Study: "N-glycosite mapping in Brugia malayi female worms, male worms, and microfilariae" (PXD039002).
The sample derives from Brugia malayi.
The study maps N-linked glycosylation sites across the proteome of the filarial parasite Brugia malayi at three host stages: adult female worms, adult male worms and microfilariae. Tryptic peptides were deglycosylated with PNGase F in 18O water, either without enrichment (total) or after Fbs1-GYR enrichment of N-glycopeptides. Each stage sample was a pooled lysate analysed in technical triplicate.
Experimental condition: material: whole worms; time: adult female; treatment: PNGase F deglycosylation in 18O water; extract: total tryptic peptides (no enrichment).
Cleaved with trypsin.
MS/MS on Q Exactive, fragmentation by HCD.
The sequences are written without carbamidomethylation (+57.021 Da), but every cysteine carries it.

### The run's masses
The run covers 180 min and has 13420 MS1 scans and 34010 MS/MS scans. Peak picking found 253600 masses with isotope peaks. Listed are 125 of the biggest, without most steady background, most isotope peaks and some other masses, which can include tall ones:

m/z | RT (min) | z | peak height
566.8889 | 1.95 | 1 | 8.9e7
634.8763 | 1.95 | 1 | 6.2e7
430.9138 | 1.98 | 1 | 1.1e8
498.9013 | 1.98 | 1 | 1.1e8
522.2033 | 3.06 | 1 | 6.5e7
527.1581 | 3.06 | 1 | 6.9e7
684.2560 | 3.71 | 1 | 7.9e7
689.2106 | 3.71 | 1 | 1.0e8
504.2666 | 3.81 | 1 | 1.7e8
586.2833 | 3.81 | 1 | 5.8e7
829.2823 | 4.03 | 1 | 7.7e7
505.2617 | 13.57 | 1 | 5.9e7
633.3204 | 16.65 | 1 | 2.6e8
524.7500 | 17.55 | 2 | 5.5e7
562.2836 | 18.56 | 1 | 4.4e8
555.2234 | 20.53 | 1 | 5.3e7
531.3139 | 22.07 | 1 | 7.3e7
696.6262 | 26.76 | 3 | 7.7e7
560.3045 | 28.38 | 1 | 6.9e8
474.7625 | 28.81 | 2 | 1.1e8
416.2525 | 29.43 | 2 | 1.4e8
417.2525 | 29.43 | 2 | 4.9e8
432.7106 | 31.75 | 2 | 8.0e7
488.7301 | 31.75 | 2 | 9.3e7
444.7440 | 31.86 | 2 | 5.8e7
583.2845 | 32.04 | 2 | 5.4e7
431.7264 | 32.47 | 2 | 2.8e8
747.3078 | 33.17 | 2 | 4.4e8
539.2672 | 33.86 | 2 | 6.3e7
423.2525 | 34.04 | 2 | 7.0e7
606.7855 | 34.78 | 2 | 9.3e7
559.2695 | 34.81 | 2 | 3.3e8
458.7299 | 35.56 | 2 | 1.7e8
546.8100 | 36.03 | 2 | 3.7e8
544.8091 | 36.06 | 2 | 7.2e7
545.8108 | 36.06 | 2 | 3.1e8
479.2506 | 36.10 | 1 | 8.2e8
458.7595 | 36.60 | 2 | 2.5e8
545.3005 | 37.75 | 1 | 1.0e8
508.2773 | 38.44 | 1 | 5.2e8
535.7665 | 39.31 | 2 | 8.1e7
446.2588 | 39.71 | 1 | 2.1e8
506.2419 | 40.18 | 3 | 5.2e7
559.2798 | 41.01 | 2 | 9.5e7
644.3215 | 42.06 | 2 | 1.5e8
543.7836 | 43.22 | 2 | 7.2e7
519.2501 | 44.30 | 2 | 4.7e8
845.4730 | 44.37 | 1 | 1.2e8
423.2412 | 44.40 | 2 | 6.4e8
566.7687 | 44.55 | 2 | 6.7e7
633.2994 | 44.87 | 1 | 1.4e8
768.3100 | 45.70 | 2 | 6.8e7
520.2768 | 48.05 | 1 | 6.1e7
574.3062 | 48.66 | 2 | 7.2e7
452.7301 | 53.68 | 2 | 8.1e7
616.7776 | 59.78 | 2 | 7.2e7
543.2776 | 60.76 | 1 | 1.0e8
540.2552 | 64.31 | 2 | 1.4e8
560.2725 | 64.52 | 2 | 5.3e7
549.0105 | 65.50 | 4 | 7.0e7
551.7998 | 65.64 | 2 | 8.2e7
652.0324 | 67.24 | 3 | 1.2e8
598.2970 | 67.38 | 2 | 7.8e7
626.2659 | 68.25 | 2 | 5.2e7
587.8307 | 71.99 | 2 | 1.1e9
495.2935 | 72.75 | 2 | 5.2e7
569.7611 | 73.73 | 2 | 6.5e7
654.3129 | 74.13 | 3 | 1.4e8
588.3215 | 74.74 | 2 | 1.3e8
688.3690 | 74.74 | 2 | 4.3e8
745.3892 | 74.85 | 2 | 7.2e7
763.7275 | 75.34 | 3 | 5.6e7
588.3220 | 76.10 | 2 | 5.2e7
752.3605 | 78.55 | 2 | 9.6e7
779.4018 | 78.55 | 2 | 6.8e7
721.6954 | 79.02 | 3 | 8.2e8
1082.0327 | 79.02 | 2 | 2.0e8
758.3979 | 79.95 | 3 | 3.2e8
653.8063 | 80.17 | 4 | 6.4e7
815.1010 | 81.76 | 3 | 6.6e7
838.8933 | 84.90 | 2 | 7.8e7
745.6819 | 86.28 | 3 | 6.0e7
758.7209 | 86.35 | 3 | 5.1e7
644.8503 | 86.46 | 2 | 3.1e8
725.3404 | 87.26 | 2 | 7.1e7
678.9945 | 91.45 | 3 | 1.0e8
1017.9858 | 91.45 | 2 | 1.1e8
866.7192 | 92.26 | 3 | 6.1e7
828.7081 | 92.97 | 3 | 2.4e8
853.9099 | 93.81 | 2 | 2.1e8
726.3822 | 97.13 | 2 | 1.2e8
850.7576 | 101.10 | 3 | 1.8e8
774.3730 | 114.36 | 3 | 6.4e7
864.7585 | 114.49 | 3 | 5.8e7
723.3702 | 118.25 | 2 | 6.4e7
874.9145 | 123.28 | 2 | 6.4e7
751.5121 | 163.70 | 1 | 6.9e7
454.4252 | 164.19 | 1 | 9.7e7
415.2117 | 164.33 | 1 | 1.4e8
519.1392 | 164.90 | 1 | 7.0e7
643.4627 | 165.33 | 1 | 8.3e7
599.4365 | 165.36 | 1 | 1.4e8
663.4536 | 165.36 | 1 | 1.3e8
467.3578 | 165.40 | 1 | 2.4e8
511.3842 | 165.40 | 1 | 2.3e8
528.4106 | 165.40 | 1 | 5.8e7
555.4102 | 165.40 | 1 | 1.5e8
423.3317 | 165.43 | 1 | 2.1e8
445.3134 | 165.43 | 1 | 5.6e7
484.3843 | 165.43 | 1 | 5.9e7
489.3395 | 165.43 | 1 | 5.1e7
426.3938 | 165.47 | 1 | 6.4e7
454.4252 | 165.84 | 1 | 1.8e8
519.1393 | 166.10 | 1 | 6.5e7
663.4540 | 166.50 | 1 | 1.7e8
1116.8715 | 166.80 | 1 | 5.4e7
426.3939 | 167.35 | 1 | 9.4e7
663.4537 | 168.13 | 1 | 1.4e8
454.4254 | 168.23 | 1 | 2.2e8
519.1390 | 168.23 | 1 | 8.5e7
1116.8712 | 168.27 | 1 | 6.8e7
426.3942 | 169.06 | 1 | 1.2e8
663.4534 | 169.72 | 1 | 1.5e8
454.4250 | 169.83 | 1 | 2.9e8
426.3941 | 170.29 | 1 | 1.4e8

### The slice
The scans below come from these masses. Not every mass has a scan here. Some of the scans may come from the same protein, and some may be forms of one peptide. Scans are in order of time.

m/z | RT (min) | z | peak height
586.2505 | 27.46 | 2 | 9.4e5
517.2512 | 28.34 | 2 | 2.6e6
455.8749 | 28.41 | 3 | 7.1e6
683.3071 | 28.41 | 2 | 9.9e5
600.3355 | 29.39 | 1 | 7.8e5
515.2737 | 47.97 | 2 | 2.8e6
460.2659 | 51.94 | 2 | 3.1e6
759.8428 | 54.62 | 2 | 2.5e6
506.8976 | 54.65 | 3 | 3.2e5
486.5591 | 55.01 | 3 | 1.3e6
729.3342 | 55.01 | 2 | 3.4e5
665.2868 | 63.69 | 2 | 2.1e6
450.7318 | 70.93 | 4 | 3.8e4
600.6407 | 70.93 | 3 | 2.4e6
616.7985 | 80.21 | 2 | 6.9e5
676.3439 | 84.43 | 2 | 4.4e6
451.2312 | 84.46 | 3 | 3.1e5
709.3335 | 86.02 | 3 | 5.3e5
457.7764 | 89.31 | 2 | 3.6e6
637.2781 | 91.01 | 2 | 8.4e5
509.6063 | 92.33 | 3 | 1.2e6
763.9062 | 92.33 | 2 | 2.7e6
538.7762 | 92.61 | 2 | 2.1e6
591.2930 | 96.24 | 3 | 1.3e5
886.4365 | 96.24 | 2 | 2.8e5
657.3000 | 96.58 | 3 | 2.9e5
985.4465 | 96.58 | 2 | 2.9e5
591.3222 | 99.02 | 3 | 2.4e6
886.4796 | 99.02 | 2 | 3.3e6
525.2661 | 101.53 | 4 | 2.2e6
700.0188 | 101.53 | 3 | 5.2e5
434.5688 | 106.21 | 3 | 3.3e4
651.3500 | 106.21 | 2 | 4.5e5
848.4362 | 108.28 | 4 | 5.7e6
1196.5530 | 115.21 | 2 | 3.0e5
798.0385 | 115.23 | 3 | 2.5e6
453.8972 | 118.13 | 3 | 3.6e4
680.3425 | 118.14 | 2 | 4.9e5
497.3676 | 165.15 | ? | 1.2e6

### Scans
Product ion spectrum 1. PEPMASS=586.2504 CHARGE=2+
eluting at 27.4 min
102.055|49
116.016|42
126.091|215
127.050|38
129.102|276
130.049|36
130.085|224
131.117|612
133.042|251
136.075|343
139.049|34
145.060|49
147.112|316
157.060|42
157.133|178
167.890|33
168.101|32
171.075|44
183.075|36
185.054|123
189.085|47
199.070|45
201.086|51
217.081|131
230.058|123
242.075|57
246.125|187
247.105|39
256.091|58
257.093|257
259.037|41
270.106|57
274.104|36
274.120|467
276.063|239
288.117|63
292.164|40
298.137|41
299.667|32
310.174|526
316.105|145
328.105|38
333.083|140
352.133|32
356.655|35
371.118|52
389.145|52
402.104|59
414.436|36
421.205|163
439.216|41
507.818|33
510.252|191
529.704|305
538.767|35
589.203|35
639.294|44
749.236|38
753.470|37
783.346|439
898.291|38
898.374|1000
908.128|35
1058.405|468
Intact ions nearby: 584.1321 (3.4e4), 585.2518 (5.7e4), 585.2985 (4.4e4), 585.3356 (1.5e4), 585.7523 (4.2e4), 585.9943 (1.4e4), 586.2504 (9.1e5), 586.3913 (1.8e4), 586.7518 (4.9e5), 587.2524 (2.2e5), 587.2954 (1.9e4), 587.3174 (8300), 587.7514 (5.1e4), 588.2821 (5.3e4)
Rank 1: ICDGSEAEYK - high, 99%
From: Phosphoenolpyruvate carboxykinase [GTP] (Bma-pck-1, A0A8L7TCE3)
Matched peaks: Imm-E 102.055; int(GS-H2O) 127.050; y1-H2O 129.102; y1-NH3 130.085; Imm-C(cam) 133.042; Imm-Y 136.075; int(GS) 145.060; y1 147.112; int(EA-H2O) 183.075; int(SE-CO) 189.085; int(SE-H2O) 199.070; int(EA) 201.086; int(SE) 217.081; a2 246.125; int(SEA-H2O) 270.106; b2 274.120; int(CD) 276.063; int(SEA) 288.117; y2-H2O 292.164; y2 310.174; int(CDG) 333.083; b3 389.145; y3-H2O 421.205; y3 439.216; y4 510.252; y9++ 529.704; y5 639.294; y7 783.346; y8 898.374; y9 1058.405

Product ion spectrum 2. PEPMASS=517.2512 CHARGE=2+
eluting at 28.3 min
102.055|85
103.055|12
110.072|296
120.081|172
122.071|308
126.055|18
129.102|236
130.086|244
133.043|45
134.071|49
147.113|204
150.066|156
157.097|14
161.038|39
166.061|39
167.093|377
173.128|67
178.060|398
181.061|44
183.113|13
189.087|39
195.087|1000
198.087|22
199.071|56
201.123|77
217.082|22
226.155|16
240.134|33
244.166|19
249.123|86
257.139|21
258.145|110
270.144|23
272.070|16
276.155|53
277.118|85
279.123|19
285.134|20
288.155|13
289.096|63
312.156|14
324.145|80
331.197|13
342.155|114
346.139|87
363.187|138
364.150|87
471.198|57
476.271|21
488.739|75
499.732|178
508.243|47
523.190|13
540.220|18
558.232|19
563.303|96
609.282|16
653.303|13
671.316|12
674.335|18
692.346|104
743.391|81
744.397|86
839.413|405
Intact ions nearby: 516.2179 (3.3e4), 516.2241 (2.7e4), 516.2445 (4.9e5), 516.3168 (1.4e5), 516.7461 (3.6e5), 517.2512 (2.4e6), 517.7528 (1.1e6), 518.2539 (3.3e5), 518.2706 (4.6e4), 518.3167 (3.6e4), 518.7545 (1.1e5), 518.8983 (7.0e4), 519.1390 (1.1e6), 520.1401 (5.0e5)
Rank 1: GHFESLSEK - high, 99%
From: Phosphoenolpyruvate carboxykinase [GTP] (Bma-pck-1, A0A8L7TCE3)
Matched peaks: Imm-E 102.055; Imm-H 110.072; Imm-F 120.081; y1-H2O 129.102; y1-NH3 130.086; y1 147.113; a2 167.093; int(SL-CO) 173.128; int(SL-H2O) 183.113; int(ES-CO) 189.087; b2 195.087; int(ES-H2O) 199.071; int(SL) 201.123; int(ES) 217.082; int(FE-CO) 249.123; int(HF-CO) 257.139; y2-H2O 258.145; int(SLS-H2O) 270.144; y2 276.155; int(FE) 277.118; int(HF) 285.134; int(SLS) 288.155; b3-H2O 324.145; b3 342.155; int(FES-H2O) 346.139; y3 363.187; int(FES) 364.150; b4 471.198; y4 476.271; y8++ 488.739; precursor-H2O++ 508.243; b5-H2O 540.220; b5 558.232; y5 563.303; b6-H2O 653.303; b6 671.316; y6-H2O 674.335; y6 692.346; y7 839.413

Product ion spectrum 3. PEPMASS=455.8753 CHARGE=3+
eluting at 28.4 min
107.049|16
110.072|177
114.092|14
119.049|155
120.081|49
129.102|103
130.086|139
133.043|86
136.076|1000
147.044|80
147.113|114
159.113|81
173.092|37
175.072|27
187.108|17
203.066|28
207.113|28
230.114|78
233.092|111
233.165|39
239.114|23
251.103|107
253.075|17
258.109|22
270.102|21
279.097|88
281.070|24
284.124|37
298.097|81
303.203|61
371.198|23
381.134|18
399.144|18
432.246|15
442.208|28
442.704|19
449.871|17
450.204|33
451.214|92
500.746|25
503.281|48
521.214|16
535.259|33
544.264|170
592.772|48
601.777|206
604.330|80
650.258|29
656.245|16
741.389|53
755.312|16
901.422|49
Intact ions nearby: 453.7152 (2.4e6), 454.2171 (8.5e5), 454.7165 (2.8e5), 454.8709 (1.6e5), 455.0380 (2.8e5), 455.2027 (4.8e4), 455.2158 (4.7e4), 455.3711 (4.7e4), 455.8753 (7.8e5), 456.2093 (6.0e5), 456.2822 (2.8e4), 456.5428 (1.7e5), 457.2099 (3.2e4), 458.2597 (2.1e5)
Rank 1: YDSVCHTAEGVK - high, 99%
From: Phosphoenolpyruvate carboxykinase [GTP] (Bma-pck-1, A0A8L7TCE3)
Matched peaks: Imm-H 110.072; y1-H2O 129.102; y1-NH3 130.086; Imm-C(cam) 133.043; Imm-Y 136.076; y1 147.113; int(SV-CO) 159.113; int(TA) 173.092; int(DS-CO) 175.072; int(SV) 187.108; int(DS) 203.066; int(HT) 239.114; a2 251.103; int(AEG) 258.109; int(CH-CO) 270.102; b2 279.097; int(CH) 298.097; y3 303.203; y7++ 371.198; int(CHT-H2O) 381.134; int(CHT) 399.144; y4 432.246; y8-H2O++ 442.208; y8-NH3++ 442.704; precursor-H2O+++ 449.871; precursor-NH3+++ 450.204; y8++ 451.214; y9++ 500.746; y5 503.281; y10-H2O++ 535.259; y10++ 544.264; y11-H2O++ 592.772; y11++ 601.777; y6 604.330; y7 741.389; y8 901.422

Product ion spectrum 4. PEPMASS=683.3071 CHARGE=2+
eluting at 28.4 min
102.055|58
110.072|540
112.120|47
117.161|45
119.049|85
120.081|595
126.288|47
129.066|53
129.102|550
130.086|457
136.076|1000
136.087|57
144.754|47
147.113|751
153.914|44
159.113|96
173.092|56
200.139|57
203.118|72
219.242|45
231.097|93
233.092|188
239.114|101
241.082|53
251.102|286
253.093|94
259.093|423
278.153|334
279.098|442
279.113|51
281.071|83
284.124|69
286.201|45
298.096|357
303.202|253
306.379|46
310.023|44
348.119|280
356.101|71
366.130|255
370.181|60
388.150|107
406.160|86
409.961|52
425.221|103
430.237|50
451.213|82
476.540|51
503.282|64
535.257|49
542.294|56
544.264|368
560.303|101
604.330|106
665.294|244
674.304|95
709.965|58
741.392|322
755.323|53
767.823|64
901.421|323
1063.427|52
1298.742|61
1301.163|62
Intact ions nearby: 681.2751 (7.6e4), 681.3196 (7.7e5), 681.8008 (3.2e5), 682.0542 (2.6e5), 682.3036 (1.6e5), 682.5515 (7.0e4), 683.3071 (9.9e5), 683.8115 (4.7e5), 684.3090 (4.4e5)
Same neutral mass as scan 3, in a different charge state and at about the same time. Shared peaks include scan 3's y1, y3, y5, y6, y7, y8, y8++ and y10++.
Rank 1: YDSVCHTAEGVK - high, 99%
From: Phosphoenolpyruvate carboxykinase [GTP] (Bma-pck-1, A0A8L7TCE3)
Matched peaks: Imm-E 102.055; Imm-H 110.072; y1-H2O 129.102; y1-NH3 130.086; Imm-Y 136.076; y1 147.113; int(TA) 173.092; int(HT) 239.114; a2 251.102; b2 279.098; int(CH) 298.096; y3 303.202; b3-H2O 348.119; b3 366.130; y8++ 451.213; y5 503.282; y10-H2O++ 535.257; y10++ 544.264; y6 604.330; precursor-H2O++ 674.304; y7 741.392; y8 901.421

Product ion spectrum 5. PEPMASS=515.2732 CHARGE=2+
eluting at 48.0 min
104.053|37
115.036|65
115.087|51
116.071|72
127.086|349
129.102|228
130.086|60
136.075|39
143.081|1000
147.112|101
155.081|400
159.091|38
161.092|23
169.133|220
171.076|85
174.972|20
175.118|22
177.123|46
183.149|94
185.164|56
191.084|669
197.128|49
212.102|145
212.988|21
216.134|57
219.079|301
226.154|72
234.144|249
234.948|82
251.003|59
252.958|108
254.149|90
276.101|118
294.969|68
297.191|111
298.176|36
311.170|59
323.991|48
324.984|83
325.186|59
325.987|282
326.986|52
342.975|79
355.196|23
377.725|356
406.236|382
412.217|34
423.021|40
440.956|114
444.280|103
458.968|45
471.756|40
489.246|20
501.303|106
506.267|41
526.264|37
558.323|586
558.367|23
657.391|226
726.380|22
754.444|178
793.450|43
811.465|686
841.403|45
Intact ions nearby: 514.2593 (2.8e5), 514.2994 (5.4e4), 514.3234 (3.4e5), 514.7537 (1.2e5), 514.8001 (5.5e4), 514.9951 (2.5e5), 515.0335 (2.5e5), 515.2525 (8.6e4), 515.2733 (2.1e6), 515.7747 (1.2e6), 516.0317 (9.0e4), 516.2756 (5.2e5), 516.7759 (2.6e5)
Rank 1: SMGPVGGPLSK - medium, 75%; or SMGPVGGPISK - very low, 25%
From: Phosphoenolpyruvate carboxykinase [GTP] (Bma-pck-1, A0A8L7TCE3)
Matched peaks, taking the likeliest candidate: Imm-M 104.053; int(GP-CO) 127.086; y1-H2O 129.102; y1-NH3 130.086; y1 147.112; int(GP) 155.081; int(PV-CO) 169.133; a2 191.084; int(PV) 197.128; int(GGP) 212.102; y2-H2O 216.134; b2 219.079; y2 234.144; int(GPV) 254.149; b3 276.101; int(PLS) 298.176; int(GPVG) 311.170; int(GGPL) 325.186; int(GPLS) 355.196; y8++ 377.725; y9++ 406.236; y4 444.280; y10++ 471.756; y5 501.303; precursor-H2O++ 506.267; y6 558.323; y7 657.391; y8 754.444; y9-H2O 793.450; y9 811.465

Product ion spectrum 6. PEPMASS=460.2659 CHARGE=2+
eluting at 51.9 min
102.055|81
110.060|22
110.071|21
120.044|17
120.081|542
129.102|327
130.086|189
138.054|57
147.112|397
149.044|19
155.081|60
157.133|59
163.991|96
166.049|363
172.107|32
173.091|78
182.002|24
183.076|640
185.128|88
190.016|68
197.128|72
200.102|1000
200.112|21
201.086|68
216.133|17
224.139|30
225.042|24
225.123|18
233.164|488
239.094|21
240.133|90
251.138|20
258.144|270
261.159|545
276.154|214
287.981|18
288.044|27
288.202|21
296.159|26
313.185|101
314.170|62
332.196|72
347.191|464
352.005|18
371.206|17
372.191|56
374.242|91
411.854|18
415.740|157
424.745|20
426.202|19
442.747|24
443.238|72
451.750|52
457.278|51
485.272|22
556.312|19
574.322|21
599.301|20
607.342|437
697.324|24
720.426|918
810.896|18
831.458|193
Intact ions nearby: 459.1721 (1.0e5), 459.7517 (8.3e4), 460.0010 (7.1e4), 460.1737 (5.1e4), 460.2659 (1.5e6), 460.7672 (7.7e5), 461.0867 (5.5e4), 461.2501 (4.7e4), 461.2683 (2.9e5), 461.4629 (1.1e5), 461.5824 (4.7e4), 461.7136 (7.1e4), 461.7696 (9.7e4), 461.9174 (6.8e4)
Rank 1: AQLFIAEK - high, 99%
From: Phosphoenolpyruvate carboxykinase [GTP] (Bma-pck-1, A0A8L7TCE3)
Matched peaks: Imm-E 102.055; Imm-F 120.081; y1-H2O 129.102; y1-NH3 130.086; y1 147.112; int(IA-CO) 157.133; a2 172.107; int(AE-CO) 173.091; b2-NH3 183.076; int(IA) 185.128; b2 200.102; int(AE) 201.086; int(LF-CO) 233.164; y2-H2O 258.144; int(LF) 261.159; y2 276.154; b3-NH3 296.159; b3 313.185; int(IAE) 314.170; int(FIA) 332.196; y3 347.191; int(LFI) 374.242; y7-H2O++ 415.740; y7++ 424.745; precursor-NH3++ 451.750; b5-NH3 556.312; y5 607.342; y6 720.426; y7-NH3 831.458

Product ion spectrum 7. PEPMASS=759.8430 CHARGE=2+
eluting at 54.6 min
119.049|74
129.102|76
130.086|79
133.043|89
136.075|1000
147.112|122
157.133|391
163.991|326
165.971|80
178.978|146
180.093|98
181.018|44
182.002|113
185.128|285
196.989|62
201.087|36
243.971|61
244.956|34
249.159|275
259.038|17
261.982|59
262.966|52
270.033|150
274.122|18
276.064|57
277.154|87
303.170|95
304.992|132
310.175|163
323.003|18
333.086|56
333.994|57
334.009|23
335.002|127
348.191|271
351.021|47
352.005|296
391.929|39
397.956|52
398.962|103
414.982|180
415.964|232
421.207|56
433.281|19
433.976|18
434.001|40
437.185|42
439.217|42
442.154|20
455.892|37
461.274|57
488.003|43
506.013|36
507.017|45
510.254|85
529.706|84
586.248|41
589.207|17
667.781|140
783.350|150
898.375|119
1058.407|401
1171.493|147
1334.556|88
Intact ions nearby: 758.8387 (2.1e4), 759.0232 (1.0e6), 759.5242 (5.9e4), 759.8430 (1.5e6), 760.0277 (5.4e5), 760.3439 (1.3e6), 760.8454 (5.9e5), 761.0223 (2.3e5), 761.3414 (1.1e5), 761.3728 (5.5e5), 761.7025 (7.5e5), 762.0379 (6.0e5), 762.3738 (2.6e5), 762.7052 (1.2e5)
Compared with scan 1, this peptide measures about 347.19 Da heavier. Shared peaks include scan 1's y1, y2, y3, y4, y7, y8, y9 and y9++.
Rank 1: AIYICDGSEAEYK - high, 99%
From: Phosphoenolpyruvate carboxykinase [GTP] (Bma-pck-1, A0A8L7TCE3)
Matched peaks: y1-H2O 129.102; y1-NH3 130.086; Imm-C(cam) 133.043; Imm-Y 136.075; y1 147.112; a2 157.133; b2 185.128; int(EA) 201.087; int(IY-CO) 249.159; int(IC) 274.122; int(CD) 276.064; int(IY) 277.154; y2 310.175; int(CDG) 333.086; b3 348.191; y3-H2O 421.207; a4 433.281; int(YIC) 437.185; y3 439.217; b4 461.274; y4 510.254; y9++ 529.706; y10++ 586.248; y11++ 667.781; y7 783.350; y8 898.375; y9 1058.407; y10 1171.493; y11 1334.556

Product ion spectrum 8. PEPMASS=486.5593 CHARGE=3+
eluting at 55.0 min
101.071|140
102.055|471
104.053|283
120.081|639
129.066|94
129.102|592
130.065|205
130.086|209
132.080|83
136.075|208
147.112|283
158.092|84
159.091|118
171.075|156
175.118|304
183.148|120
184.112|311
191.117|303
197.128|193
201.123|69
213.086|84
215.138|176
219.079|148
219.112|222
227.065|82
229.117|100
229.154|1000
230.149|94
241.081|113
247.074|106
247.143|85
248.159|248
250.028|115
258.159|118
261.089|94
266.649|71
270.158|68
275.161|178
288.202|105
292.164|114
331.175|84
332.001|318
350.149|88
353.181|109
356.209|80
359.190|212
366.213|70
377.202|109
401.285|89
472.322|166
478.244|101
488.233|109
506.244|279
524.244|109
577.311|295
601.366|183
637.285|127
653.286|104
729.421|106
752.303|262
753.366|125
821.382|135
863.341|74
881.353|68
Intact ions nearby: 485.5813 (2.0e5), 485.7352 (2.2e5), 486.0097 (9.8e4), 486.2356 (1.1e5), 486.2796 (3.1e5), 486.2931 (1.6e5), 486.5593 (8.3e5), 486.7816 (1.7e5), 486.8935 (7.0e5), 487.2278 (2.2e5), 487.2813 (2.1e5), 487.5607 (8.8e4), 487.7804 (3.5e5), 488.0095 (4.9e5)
Rank 1: KYWVEDMEETK - high, 99%
From: Phosphoenolpyruvate carboxykinase [GTP] (Bma-pck-1, A0A8L7TCE3)
Matched peaks: Imm-E 102.055; Imm-M 104.053; y1-H2O 129.102; y1-NH3 130.086; Imm-Y 136.075; y1 147.112; Imm-W 159.091; y2-H2O 230.149; y2 248.159; b2 292.164; y3-H2O 359.190; y3 377.202; b3 478.244; y4-H2O 488.233; y4 506.244; b4 577.311; y5 637.285; b6 821.382; y7-H2O 863.341; y7 881.353

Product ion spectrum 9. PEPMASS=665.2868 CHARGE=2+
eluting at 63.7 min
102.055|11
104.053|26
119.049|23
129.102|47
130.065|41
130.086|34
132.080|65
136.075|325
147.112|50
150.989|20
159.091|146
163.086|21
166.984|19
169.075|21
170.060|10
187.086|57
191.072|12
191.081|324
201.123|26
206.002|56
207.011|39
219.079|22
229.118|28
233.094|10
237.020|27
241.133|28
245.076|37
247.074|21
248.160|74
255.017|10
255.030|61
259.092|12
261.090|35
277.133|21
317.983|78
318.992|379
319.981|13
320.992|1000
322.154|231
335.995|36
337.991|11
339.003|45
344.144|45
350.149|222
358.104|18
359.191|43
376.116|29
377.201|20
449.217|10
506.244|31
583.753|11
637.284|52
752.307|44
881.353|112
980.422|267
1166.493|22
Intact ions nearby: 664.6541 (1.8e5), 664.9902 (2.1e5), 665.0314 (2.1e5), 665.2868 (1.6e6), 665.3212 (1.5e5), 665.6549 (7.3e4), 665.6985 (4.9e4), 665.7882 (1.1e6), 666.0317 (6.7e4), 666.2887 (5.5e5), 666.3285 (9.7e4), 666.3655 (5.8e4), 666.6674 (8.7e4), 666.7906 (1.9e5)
Against scan 8, this peptide measures about 128.10 Da lighter. Shared peaks include scan 8's y1, y2, y3, y4, y5 and y7. Shifted by that mass: that scan's b3 to 350.149 (b2 here), b4 to 449.217 (b3 here).
Rank 1: YWVEDMEETK - high, 99%
From: Phosphoenolpyruvate carboxykinase [GTP] (Bma-pck-1, A0A8L7TCE3)
Matched peaks: Imm-E 102.055; Imm-M 104.053; y1-H2O 129.102; y1-NH3 130.086; Imm-Y 136.075; y1 147.112; Imm-W 159.091; y2 248.160; a2 322.154; int(VED) 344.144; b2 350.149; int(EDM-H2O) 358.104; y3-H2O 359.191; int(EDM) 376.116; y3 377.201; b3 449.217; y4 506.244; y9++ 583.753; y5 637.284; y6 752.307; y7 881.353; y8 980.422; y9 1166.493

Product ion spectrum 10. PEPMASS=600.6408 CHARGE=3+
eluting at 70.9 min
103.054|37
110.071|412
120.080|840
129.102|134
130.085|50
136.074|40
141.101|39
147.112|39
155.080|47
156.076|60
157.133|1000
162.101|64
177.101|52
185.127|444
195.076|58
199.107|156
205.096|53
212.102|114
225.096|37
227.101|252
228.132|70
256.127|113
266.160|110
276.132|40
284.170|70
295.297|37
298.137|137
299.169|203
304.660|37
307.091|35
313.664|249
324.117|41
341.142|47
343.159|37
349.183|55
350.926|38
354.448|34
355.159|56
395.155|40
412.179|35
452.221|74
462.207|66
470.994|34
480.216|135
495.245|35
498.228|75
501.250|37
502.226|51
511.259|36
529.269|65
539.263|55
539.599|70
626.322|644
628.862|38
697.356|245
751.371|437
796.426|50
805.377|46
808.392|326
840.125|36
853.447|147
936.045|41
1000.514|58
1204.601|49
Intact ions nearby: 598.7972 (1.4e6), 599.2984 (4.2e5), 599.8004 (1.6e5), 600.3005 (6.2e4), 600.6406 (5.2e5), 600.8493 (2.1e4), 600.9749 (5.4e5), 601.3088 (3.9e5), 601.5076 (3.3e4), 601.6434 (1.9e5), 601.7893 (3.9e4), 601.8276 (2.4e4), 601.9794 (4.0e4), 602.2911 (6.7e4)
Rank 1: AINPEAGFFGVAPGTSHK - high, 99%
From: Phosphoenolpyruvate carboxykinase [GTP] (Bma-pck-1, A0A8L7TCE3)
Matched peaks: Imm-H 110.071; Imm-F 120.080; y1-H2O 129.102; y1-NH3 130.085; y1 147.112; int(PG) 155.080; a2 157.133; y3-H2O++ 177.101; b2 185.127; int(PE-CO) 199.107; int(GF) 205.096; int(NP) 212.102; int(SH) 225.096; int(PE) 227.101; int(IN) 228.132; int(PGT) 256.127; y2-H2O 266.160; int(AGF) 276.132; y2 284.170; int(PEA) 298.137; b3 299.169; y6-H2O++ 304.660; y6++ 313.664; int(NPE) 341.142; int(PGTS) 343.159; y7++ 349.183; int(PEAG) 355.159; int(NPEA) 412.179; int(PGTSH) 480.216; y15+++ 501.250; int(PEAGF) 502.226; y5-H2O 511.259; y5 529.269; y16+++ 539.263; y16+++ 13C 539.599; y6 626.322; y7 697.356; y15++ 751.371; y8 796.426; y16++ 808.392; y9 853.447; y10 1000.514; y12 1204.601

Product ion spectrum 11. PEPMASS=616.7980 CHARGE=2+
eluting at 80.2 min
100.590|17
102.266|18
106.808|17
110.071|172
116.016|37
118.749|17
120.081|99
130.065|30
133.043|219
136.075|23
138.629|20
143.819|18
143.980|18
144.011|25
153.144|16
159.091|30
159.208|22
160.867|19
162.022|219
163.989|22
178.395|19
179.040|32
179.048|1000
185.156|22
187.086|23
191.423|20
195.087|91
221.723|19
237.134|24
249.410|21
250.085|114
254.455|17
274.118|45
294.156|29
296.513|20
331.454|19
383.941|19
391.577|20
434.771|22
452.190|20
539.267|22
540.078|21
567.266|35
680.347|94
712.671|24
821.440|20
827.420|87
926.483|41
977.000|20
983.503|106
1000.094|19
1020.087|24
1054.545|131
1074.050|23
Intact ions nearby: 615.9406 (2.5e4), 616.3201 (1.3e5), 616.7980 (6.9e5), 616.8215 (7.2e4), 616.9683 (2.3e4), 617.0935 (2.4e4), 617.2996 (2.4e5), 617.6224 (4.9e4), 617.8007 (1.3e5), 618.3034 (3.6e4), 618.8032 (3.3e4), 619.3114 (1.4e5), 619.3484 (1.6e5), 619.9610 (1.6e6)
Rank 1: SWVHGIFVGAC - high, 99%
From: Phosphoenolpyruvate carboxykinase [GTP] (Bma-pck-1, A0A8L7TCE3)
Matched peaks: Imm-H 110.071; Imm-F 120.081; Imm-C(cam) 133.043; Imm-W 159.091; y1 179.048; int(HG) 195.087; int(VH) 237.134; y2 250.085; b2 274.118; int(VHG) 294.156; a5 539.267; b5 567.266; b6 680.347; b7 827.420; b8 926.483; b9 983.503; b10 1054.545

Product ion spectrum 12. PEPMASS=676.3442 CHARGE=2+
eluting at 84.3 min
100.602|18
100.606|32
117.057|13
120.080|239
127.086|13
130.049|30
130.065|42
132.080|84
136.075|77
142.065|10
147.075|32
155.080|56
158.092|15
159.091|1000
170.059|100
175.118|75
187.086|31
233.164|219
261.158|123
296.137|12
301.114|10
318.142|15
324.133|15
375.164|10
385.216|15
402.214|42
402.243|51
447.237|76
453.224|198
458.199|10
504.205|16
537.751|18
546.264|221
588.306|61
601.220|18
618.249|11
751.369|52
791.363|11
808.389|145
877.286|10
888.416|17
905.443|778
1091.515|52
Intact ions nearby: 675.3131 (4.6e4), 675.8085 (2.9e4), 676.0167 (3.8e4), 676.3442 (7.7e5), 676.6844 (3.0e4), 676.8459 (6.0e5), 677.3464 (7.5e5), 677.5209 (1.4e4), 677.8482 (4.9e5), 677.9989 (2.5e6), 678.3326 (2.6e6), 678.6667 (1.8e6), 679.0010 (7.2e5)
Rank 1: FLWPGYGENIR - high, 99%
From: Phosphoenolpyruvate carboxykinase [GTP] (Bma-pck-1, A0A8L7TCE3)
Matched peaks: Imm-F 120.080; int(PG-CO) 127.086; Imm-Y 136.075; int(PG) 155.080; y1-NH3 158.092; Imm-W 159.091; y1 175.118; a2 233.164; b2 261.158; int(GEN) 301.114; int(PGY) 318.142; int(PGYG) 375.164; y3-NH3 385.216; y3 402.243; b3 447.237; y8++ 453.224; int(PGYGE) 504.205; y9-NH3++ 537.751; y9++ 546.264; y5 588.306; int(PGYGEN) 618.249; y6 751.369; y7-NH3 791.363; y7 808.389; y8-NH3 888.416; y8 905.443; y9 1091.515

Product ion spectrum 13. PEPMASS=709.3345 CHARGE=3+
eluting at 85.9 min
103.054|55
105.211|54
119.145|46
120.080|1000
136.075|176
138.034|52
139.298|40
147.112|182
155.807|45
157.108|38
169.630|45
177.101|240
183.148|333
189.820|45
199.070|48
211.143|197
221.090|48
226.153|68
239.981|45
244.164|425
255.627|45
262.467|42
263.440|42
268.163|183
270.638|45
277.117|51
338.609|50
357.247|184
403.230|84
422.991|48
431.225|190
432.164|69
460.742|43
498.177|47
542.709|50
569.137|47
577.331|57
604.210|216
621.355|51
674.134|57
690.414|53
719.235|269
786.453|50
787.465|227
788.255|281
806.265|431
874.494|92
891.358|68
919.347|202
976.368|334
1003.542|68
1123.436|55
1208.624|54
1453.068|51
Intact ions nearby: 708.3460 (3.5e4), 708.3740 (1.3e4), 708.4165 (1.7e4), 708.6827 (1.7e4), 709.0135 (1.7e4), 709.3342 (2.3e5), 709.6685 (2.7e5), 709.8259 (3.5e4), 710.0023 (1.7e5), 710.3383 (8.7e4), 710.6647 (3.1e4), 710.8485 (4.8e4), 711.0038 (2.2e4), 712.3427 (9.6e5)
Rank 1: RCDGDDSIGFESPIGYIPK - high, 99%
From: Phosphoenolpyruvate carboxykinase [GTP] (Bma-pck-1, A0A8L7TCE3)
Matched peaks: Imm-F 120.080; Imm-Y 136.075; y1 147.112; int(PI-CO) 183.148; int(PI) 211.143; int(GY) 221.090; y2-H2O 226.153; y2 244.164; int(PIG) 268.163; int(FE) 277.117; y3 357.247; int(PIGY) 431.225; b3 432.164; y5 577.331; b5 604.210; y6 690.414; b6 719.235; y7 787.465; b7-H2O 788.255; b7 806.265; y8 874.494; a8 891.358; b8 919.347; b9 976.368; y9 1003.542; b10 1123.436

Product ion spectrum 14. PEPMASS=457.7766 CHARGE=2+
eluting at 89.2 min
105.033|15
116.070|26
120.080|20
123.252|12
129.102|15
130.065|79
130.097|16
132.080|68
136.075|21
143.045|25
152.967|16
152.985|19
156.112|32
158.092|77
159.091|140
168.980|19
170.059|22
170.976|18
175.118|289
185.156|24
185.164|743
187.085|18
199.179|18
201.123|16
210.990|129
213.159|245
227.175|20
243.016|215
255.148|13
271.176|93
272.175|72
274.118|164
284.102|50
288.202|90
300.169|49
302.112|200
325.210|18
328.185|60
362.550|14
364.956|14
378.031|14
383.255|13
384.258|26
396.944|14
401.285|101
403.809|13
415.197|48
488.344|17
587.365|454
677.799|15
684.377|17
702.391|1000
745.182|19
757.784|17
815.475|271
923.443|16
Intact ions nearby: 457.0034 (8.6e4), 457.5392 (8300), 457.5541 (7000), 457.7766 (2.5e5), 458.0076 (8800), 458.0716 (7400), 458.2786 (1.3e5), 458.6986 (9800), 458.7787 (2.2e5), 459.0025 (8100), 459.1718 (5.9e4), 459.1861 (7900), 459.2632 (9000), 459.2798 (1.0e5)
Rank 1: VLDWILR - high, 99%
From: Phosphoenolpyruvate carboxykinase [GTP] (Bma-pck-1, A0A8L7TCE3)
Matched peaks: y1-NH3 158.092; Imm-W 159.091; y1 175.118; a2 185.164; int(IL-CO) 199.179; b2 213.159; int(IL) 227.175; y2-NH3 271.176; int(WI-CO) 272.175; int(DW-CO) 274.118; y2 288.202; int(WI) 300.169; int(DW) 302.112; b3 328.185; y3-NH3 384.258; y3 401.285; int(LDW) 415.197; y4 587.365; y5-H2O 684.377; y5 702.391; y6 815.475

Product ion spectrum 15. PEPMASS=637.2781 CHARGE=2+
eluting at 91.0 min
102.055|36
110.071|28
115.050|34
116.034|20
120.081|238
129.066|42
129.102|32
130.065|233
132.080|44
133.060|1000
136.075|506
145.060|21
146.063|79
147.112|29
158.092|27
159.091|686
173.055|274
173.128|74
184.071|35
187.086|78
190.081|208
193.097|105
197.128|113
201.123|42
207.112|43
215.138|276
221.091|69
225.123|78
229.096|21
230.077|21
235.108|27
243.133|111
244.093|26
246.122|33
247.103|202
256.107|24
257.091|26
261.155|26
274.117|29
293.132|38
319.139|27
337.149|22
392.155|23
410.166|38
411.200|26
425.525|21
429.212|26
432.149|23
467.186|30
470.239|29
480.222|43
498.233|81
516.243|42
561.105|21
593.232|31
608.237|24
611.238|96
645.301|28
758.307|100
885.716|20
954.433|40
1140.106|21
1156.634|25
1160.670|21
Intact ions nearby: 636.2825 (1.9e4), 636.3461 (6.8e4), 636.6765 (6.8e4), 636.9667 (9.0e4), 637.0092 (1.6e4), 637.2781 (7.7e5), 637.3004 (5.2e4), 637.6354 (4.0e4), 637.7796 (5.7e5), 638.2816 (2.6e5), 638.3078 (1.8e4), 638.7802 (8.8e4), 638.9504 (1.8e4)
Rank 1: EIWSFGSGYGGN - high, 99%
From: Phosphoenolpyruvate carboxykinase [GTP] (Bma-pck-1, A0A8L7TCE3)
Matched peaks: a1 102.055; y1-H2O 115.050; y1-NH3 116.034; Imm-F 120.081; y1 133.060; Imm-Y 136.075; int(GS) 145.060; Imm-W 159.091; y2-NH3 173.055; y2 190.081; int(GY-CO) 193.097; int(SF-CO) 207.112; a2 215.138; int(GY) 221.091; b2-H2O 225.123; y3-NH3 230.077; int(SF) 235.108; b2 243.133; int(WS-CO) 246.122; y3 247.103; int(WS-H2O) 256.107; int(WS) 274.117; y4-H2O 392.155; y4 410.166; b3-H2O 411.200; b3 429.212; y5 467.186; b4-H2O 498.233; b4 516.243; y7-H2O 593.232; y7 611.238; b5-H2O 645.301; y8 758.307

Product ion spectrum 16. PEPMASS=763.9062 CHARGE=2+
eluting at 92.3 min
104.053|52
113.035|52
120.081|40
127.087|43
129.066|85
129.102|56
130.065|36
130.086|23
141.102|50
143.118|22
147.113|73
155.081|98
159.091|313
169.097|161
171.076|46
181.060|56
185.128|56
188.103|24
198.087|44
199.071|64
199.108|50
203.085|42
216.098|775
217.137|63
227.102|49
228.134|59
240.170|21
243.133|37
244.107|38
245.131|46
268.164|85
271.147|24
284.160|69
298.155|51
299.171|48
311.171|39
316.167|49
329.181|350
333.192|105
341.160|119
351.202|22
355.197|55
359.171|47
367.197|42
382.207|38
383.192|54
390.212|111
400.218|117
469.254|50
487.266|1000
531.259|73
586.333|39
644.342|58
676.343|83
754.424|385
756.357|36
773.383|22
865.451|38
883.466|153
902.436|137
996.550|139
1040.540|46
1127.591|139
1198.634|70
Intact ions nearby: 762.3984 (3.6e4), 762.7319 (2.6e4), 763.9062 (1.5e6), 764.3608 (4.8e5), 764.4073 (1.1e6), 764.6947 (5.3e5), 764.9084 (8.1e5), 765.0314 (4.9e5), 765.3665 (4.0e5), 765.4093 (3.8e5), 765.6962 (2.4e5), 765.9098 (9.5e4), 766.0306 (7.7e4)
Rank 1: TNLAMLEPAVPGWK - high, 99%
From: Phosphoenolpyruvate carboxykinase [GTP] (Bma-pck-1, A0A8L7TCE3)
Matched peaks: Imm-M 104.053; int(PG-CO) 127.087; y1-H2O 129.102; y1-NH3 130.086; int(PA-CO) 141.102; y1 147.113; int(PG) 155.081; Imm-W 159.091; int(PA) 169.097; int(LA) 185.128; a2 188.103; b2-H2O 198.087; b2-NH3 199.071; int(EP-CO) 199.108; int(AM) 203.085; b2 216.098; int(ML-CO) 217.137; int(EP) 227.102; int(NL) 228.134; int(LE) 243.133; int(GW) 244.107; int(ML) 245.131; int(PAV) 268.164; int(NLA) 299.171; b3-H2O 311.171; y2-NH3 316.167; b3 329.181; y2 333.192; int(PGW) 341.160; b4-H2O 382.207; b4-NH3 383.192; y3 390.212; b4 400.218; y4-H2O 469.254; y4 487.266; b5 531.259; y5 586.333; b6 644.342; y7 754.424; b7-NH3 756.357; b7 773.383; y8-H2O 865.451; y8 883.466; y9 996.550; b10 1040.540; y10 1127.591; y11 1198.634

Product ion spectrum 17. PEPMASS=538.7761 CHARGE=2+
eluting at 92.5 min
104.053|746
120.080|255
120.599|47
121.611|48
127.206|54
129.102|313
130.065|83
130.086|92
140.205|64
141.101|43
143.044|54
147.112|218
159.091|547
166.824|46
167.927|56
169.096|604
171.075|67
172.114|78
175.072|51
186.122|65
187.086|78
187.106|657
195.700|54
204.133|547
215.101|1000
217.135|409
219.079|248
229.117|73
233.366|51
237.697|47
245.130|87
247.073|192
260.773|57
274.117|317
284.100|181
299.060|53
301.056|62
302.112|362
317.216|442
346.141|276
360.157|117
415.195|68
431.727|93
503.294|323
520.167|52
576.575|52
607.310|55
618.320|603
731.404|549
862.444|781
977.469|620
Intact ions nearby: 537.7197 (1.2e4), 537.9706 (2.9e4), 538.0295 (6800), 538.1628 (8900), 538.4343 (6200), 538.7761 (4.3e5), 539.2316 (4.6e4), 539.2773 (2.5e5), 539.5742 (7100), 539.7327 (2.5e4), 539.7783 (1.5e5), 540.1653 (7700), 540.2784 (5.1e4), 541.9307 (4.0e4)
Rank 1: VDMIDWLGK - high, 99%
From: Phosphoenolpyruvate carboxykinase [GTP] (Bma-pck-1, A0A8L7TCE3)
Matched peaks: Imm-M 104.053; y1-H2O 129.102; y1-NH3 130.086; y1 147.112; Imm-W 159.091; y2-H2O 186.122; a2 187.106; y2 204.133; b2 215.101; int(MI-CO) 217.135; int(DM-CO) 219.079; int(ID) 229.117; int(MI) 245.130; int(DM) 247.073; int(DW-CO) 274.117; int(DW) 302.112; y3 317.216; b3 346.141; int(DMI) 360.157; int(IDW) 415.195; y7++ 431.727; y4 503.294; y5 618.320; y6 731.404; y7 862.444; y8 977.469

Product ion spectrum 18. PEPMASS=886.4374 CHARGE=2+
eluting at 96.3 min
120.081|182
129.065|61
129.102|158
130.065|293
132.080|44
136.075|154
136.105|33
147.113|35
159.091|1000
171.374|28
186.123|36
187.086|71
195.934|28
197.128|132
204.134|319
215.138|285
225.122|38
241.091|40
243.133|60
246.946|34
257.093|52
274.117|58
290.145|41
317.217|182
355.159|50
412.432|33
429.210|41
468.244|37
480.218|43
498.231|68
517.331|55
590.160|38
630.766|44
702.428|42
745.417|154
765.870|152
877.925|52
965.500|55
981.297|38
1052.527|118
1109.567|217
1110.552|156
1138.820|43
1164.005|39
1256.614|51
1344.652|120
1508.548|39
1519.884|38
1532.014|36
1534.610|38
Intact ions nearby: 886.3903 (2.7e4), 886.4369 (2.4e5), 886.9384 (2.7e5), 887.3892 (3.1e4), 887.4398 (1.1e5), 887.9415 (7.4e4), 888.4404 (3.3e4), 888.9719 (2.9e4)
Relative to scan 15, this peptide measures about 498.32 Da heavier. Shared peaks include scan 15's b2 and b3. Shifted by that mass: that scan's y3 to 745.417 (y8 here), y5 to 965.500 (y10 here), y7 to 1109.567 (y12 here), y8 to 1256.614 (y13 here).
Rank 1: EIWSFGSGYGGNSLLGK - high, 99%
From: Phosphoenolpyruvate carboxykinase [GTP] (Bma-pck-1, A0A8L7TCE3)
Matched peaks: Imm-F 120.081; y1-H2O 129.102; Imm-Y 136.075; y1 147.113; Imm-W 159.091; y2-H2O 186.123; y2 204.134; a2 215.138; b2-H2O 225.122; b2 243.133; int(WS) 274.117; y3 317.217; b3 429.210; b4-H2O 498.231; y5 517.331; y8 745.417; precursor-NH3++ 877.925; y10 965.500; y11 1052.527; y12 1109.567; y13 1256.614

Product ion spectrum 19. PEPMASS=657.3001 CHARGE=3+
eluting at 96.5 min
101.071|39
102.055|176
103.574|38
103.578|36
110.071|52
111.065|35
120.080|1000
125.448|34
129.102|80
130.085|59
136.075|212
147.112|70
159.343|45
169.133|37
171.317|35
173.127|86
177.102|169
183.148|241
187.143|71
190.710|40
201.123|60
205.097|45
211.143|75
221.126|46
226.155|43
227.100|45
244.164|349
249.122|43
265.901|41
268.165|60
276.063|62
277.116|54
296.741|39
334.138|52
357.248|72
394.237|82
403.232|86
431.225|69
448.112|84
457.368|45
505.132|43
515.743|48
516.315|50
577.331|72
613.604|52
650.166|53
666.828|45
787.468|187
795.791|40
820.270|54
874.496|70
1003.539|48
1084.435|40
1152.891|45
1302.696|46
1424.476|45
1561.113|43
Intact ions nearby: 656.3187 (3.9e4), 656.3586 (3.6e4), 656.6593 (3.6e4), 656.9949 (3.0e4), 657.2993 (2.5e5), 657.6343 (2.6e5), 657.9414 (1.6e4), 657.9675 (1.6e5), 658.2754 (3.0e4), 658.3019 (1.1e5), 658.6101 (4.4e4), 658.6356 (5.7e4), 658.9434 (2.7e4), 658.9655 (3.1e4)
Compared with scan 13, the neutral mass is about 156.10 Da lighter. Recurring here: scan 13's y1, y2, y3, y5, y7, y8 and y9. Shifted by that mass: that scan's b3 to 276.063 (b2 here), b5 to 448.112 (b4 here), b7 to 650.166 (b6 here), b9 to 820.270 (b8 here).
Rank 1: CDGDDSIGFESPIGYIPK - high, 99%
From: Phosphoenolpyruvate carboxykinase [GTP] (Bma-pck-1, A0A8L7TCE3)
Matched peaks: Imm-E 102.055; Imm-F 120.080; y1-H2O 129.102; y1-NH3 130.085; Imm-Y 136.075; y1 147.112; int(SI-CO) 173.127; int(GF-CO) 177.102; int(PI-CO) 183.148; int(SI) 201.123; int(GF) 205.097; int(PI) 211.143; y2-H2O 226.155; y2 244.164; int(FE-CO) 249.122; int(PIG) 268.165; b2 276.063; int(FE) 277.116; int(GFE) 334.138; y3 357.248; y7++ 394.237; int(PIGY) 431.225; b4 448.112; y5 577.331; b6 650.166; y7 787.468; b8 820.270; y8 874.496; y9 1003.539; y12-H2O 1302.696

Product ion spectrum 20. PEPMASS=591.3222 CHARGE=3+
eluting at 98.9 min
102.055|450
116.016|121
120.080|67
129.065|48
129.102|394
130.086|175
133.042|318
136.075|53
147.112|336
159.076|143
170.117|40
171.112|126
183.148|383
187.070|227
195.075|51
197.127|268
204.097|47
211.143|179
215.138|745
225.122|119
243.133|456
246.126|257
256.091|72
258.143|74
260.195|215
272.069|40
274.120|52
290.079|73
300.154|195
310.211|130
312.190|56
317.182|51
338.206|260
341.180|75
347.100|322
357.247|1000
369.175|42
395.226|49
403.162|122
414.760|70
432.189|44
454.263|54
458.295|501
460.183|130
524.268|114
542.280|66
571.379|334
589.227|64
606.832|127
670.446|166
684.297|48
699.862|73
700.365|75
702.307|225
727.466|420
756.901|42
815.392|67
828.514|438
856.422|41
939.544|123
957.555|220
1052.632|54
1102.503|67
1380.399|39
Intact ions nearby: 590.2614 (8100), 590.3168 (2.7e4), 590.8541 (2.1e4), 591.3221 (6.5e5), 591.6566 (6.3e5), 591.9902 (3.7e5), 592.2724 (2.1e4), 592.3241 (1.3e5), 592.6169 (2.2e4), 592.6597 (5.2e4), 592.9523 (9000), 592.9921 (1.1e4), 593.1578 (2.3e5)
Rank 1: ELIGECLETGVLTPLK - high, 99%
From: Phosphoenolpyruvate carboxykinase [GTP] (Bma-pck-1, A0A8L7TCE3)
Matched peaks: a1 102.055; y1-H2O 129.102; y1-NH3 130.086; Imm-C(cam) 133.042; y1 147.112; int(TG) 159.076; int(IG) 171.112; int(PL-CO) 183.148; int(GE) 187.070; int(PL) 211.143; a2 215.138; b2-H2O 225.122; b2 243.133; int(CL-CO) 246.126; int(TGV) 258.143; y2 260.195; int(EC-H2O) 272.069; int(CL) 274.120; int(EC) 290.079; int(IGE) 300.154; int(LTP) 312.190; b3-H2O 338.206; int(GEC) 347.100; y3 357.247; b4-H2O 395.226; int(ECL) 403.162; y8++ 414.760; y4 458.295; int(IGEC) 460.183; b5-H2O 524.268; b5 542.280; y5 571.379; y11-H2O++ 606.832; y6 670.446; b6-H2O 684.297; y13-H2O++ 699.862; y13-H2O++ 13C 700.365; b6 702.307; y7 727.466; y14-NH3++ 756.901; b7 815.392; y8 828.514; y9-H2O 939.544; y9 957.555; y10-H2O 1052.632; b10 1102.503

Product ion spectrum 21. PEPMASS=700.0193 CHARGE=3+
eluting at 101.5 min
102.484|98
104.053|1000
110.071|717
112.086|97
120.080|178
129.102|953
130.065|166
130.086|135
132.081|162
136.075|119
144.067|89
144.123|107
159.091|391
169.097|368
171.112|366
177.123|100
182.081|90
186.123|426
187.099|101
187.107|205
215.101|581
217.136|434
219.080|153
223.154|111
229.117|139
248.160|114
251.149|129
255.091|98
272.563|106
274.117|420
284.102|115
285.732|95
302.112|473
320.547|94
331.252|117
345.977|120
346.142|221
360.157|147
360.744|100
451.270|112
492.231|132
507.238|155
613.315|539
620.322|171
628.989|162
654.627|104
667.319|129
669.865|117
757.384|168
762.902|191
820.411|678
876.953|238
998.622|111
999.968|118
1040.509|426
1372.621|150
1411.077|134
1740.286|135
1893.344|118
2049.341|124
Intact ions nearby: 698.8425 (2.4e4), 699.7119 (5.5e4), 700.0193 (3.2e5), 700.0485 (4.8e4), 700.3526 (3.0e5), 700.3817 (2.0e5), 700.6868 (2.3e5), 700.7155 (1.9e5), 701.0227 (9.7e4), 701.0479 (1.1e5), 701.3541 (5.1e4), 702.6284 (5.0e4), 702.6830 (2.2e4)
Rank 1: VDMIDWLGKPWHLGDSTK - high, 99%
From: Phosphoenolpyruvate carboxykinase [GTP] (Bma-pck-1, A0A8L7TCE3)
Matched peaks: Imm-M 104.053; Imm-H 110.071; y1-H2O 129.102; y1-NH3 130.086; Imm-W 159.091; int(LG) 171.112; int(GK) 186.123; a2 187.107; b2 215.101; int(HL-CO) 223.154; int(ID) 229.117; y2 248.160; int(HL) 251.149; int(DW-CO) 274.117; int(DW) 302.112; b3 346.142; int(DMI) 360.157; y5 507.238; y11++ 613.315; y6 620.322; y12++ 669.865; y7 757.384; y13++ 762.902; y14++ 820.411; y15++ 876.953; y9 1040.509

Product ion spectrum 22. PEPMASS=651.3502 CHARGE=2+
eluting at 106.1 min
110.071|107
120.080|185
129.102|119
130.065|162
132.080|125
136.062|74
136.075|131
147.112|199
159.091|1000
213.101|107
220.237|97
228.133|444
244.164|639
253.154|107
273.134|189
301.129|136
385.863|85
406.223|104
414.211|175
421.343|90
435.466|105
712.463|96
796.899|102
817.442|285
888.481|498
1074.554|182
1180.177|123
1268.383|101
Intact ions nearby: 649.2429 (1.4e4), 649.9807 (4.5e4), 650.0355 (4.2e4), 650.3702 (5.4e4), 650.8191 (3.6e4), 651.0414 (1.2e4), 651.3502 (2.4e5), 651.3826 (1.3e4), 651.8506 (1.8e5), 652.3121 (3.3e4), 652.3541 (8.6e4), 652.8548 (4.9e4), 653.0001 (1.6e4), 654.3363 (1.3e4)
Rank 1: INWAELMSLPK - high, 99%
From: Phosphoenolpyruvate carboxykinase [GTP] (Bma-pck-1, A0A8L7TCE3)
Matched peaks: y1-H2O 129.102; y1 147.112; Imm-W 159.091; b2 228.133; y2 244.164; int(NW-CO) 273.134; int(NW) 301.129; b3 414.211; y7 817.442; y8 888.481; y9 1074.554

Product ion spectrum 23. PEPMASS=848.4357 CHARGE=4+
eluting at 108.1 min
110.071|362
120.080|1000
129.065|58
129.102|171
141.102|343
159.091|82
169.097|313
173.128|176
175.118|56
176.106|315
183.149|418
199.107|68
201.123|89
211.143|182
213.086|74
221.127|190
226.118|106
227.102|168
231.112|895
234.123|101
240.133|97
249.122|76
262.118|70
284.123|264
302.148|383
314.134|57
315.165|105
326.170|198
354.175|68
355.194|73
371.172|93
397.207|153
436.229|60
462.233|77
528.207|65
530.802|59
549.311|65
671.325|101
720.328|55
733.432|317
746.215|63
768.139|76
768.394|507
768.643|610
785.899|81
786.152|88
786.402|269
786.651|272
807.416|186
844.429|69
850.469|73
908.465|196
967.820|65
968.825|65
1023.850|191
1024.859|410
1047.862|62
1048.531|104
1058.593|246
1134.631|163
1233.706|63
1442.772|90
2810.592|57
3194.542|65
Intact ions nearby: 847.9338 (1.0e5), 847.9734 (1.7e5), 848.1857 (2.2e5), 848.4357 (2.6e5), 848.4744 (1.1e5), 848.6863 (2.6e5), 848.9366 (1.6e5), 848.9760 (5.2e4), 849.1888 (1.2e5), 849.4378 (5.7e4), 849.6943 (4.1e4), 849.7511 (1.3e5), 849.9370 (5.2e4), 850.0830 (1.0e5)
Rank 1: FTAPAGQCPIIHPDWEKPEGVPIDAIIFGGR at M+2 - fairly high, 90%
From: Phosphoenolpyruvate carboxykinase [GTP] (Bma-pck-1, A0A8L7TCE3)
Matched peaks: Imm-H 110.071; Imm-F 120.080; Imm-W 159.091; y1 175.118; a2 221.127; int(PAG) 226.118; b2-H2O 231.112; int(APA) 240.133; b2 249.122; int(FGG) 262.118; int(PEG) 284.123; b3-H2O 302.148; int(PID) 326.170; int(PAGQ) 354.175; int(EKP) 355.194; int(CPI) 371.172; int(PIDA) 397.207; y4 436.229; int(PDWE) 528.207; y5 549.311; y7 733.432; y28++++ 768.139; y28++++ 13C 768.394; y28++++ 13C2 768.643; y29++++ 785.899; y29++++ 13C 786.152; y29++++ 13C2 786.402; y29++++ 13C3 786.651; y26+++ 967.820; y28+++ 1023.850; y19++ 1048.531; y10 1058.593

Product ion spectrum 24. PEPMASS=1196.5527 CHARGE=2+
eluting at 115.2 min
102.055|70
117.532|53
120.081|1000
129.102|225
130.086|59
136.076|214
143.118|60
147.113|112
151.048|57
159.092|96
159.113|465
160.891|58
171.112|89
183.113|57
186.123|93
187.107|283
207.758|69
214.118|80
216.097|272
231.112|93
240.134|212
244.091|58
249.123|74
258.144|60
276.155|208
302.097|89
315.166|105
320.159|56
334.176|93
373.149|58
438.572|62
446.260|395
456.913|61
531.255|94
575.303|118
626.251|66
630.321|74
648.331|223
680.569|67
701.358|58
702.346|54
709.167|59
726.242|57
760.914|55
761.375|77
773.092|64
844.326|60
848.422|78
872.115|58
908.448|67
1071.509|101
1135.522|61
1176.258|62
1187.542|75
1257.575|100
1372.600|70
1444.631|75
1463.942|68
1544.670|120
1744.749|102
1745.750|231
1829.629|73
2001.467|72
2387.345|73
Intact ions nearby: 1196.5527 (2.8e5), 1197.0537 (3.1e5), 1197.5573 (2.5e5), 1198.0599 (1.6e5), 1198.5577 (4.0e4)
Rank 1: SVFTNVAETADGEYFWEGLEK - high, 99%
From: Phosphoenolpyruvate carboxykinase [GTP] (Bma-pck-1, A0A8L7TCE3)
Matched peaks: Imm-E 102.055; Imm-F 120.081; y1-H2O 129.102; y1-NH3 130.086; Imm-Y 136.076; int(VA-CO) 143.118; y1 147.113; Imm-W 159.092; a2 159.113; int(VA) 171.112; int(NV-CO) 186.123; b2 187.107; int(NV) 214.118; int(TN) 216.097; int(FT-H2O) 231.112; int(ADG) 244.091; int(FT) 249.123; y2-H2O 258.144; y2 276.155; int(DGE) 302.097; int(TNV) 315.166; b3 334.176; int(WEG) 373.149; y4 446.260; b5-H2O 531.255; y5 575.303; b6-H2O 630.321; b6 648.331; b7-H2O 701.358; b7-NH3 702.346; y6 761.375; b8 848.422; y7 908.448; y8 1071.509; b11 1135.522; precursor-H2O++ 1187.542; y10 1257.575; y11 1372.600; y13 1544.670; y15 1744.749

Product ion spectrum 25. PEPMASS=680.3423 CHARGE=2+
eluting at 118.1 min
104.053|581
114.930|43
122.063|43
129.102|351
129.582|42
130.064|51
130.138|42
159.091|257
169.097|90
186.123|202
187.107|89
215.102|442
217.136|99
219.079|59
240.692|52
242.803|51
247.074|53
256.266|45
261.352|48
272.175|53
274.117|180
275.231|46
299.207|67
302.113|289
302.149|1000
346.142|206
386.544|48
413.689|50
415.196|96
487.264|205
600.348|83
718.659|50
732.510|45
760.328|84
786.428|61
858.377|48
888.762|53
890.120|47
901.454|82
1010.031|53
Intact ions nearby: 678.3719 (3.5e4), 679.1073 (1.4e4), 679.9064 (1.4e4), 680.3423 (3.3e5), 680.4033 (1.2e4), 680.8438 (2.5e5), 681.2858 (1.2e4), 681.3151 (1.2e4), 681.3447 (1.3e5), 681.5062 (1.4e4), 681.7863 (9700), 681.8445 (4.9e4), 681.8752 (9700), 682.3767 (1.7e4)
Against scan 17, this peptide measures about 283.13 Da heavier. Shared peaks include scan 17's b2 and b3. Moved by the same mass: scan 17's y2 to 487.264 (y4 here), y3 to 600.348 (y5 here), y4 to 786.428 (y6 here), y5 to 901.454 (y7 here).
Rank 1: VDMIDWLGKPW - high, 99%
From: Phosphoenolpyruvate carboxykinase [GTP] (Bma-pck-1, A0A8L7TCE3)
Matched peaks: Imm-M 104.053; Imm-W 159.091; int(GK) 186.123; a2 187.107; b2 215.102; int(DM-CO) 219.079; int(DM) 247.074; int(DW-CO) 274.117; int(LGK) 299.207; int(DW) 302.113; y2 302.149; b3 346.142; int(IDW) 415.196; y4 487.264; y5 600.348; b6 760.328; y6 786.428; y7 901.454

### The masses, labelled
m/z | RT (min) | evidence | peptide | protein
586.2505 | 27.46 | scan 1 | ICDGSEAEYK | Bma-pck-1
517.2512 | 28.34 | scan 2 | GHFESLSEK | Bma-pck-1
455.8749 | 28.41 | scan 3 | YDSVCHTAEGVK | Bma-pck-1
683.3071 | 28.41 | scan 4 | YDSVCHTAEGVK | Bma-pck-1
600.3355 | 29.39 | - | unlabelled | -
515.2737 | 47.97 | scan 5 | SMGPVGGPLSK (I or L uncertain) | Bma-pck-1
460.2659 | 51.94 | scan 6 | AQLFIAEK | Bma-pck-1
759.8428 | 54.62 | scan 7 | AIYICDGSEAEYK | Bma-pck-1
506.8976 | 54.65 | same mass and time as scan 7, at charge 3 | AIYICDGSEAEYK | Bma-pck-1
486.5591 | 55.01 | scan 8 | KYWVEDMEETK | Bma-pck-1
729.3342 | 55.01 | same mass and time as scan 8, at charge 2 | KYWVEDMEETK | Bma-pck-1
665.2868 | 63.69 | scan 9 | YWVEDMEETK | Bma-pck-1
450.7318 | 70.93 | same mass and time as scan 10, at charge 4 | AINPEAGFFGVAPGTSHK | Bma-pck-1
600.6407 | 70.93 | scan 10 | AINPEAGFFGVAPGTSHK | Bma-pck-1
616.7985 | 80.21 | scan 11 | SWVHGIFVGAC | Bma-pck-1
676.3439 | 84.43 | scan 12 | FLWPGYGENIR | Bma-pck-1
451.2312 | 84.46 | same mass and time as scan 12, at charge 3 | FLWPGYGENIR | Bma-pck-1
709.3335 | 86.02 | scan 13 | RCDGDDSIGFESPIGYIPK | Bma-pck-1
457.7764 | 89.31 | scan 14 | VLDWILR | Bma-pck-1
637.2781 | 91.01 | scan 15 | EIWSFGSGYGGN | Bma-pck-1
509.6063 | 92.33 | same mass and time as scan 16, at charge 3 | TNLAMLEPAVPGWK | Bma-pck-1
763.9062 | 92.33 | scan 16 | TNLAMLEPAVPGWK | Bma-pck-1
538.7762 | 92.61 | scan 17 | VDMIDWLGK | Bma-pck-1
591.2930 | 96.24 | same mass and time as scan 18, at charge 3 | EIWSFGSGYGGNSLLGK | Bma-pck-1
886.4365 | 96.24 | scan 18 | EIWSFGSGYGGNSLLGK | Bma-pck-1
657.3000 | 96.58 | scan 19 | CDGDDSIGFESPIGYIPK | Bma-pck-1
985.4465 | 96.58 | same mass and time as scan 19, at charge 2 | CDGDDSIGFESPIGYIPK | Bma-pck-1
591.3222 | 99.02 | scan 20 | ELIGECLETGVLTPLK | Bma-pck-1
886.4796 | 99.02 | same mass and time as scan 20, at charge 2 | ELIGECLETGVLTPLK | Bma-pck-1
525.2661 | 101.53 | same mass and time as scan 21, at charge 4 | VDMIDWLGKPWHLGDSTK | Bma-pck-1
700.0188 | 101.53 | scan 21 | VDMIDWLGKPWHLGDSTK | Bma-pck-1
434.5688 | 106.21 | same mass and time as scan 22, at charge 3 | INWAELMSLPK | Bma-pck-1
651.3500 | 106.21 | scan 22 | INWAELMSLPK | Bma-pck-1
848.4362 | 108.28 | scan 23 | FTAPAGQCPIIHPDWEKPEGVPIDAIIFGGR at M+2 | Bma-pck-1
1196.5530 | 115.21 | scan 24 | SVFTNVAETADGEYFWEGLEK | Bma-pck-1
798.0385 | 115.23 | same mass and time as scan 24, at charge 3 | SVFTNVAETADGEYFWEGLEK | Bma-pck-1
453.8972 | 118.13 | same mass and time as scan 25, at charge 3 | VDMIDWLGKPW | Bma-pck-1
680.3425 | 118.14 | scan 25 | VDMIDWLGKPW | Bma-pck-1
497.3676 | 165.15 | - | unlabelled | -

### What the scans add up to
- Scans 1, 2, 3, 4, 5, 6, 7, 8, 9, 10, 11, 12, 13, 14, 15, 16, 17, 18, 19, 20, 21, 22, 23, 24 and 25: 24 peptides of Phosphoenolpyruvate carboxykinase [GTP] (Bma-pck-1, A0A8L7TCE3). These scans cover residues 33-49, 57-85, 115-126, 161-171, 245-261, 309-322, 343-360, 373-393, 400-417, 425-455, 468-478, 543-579 and 591-612 of its 642 residues.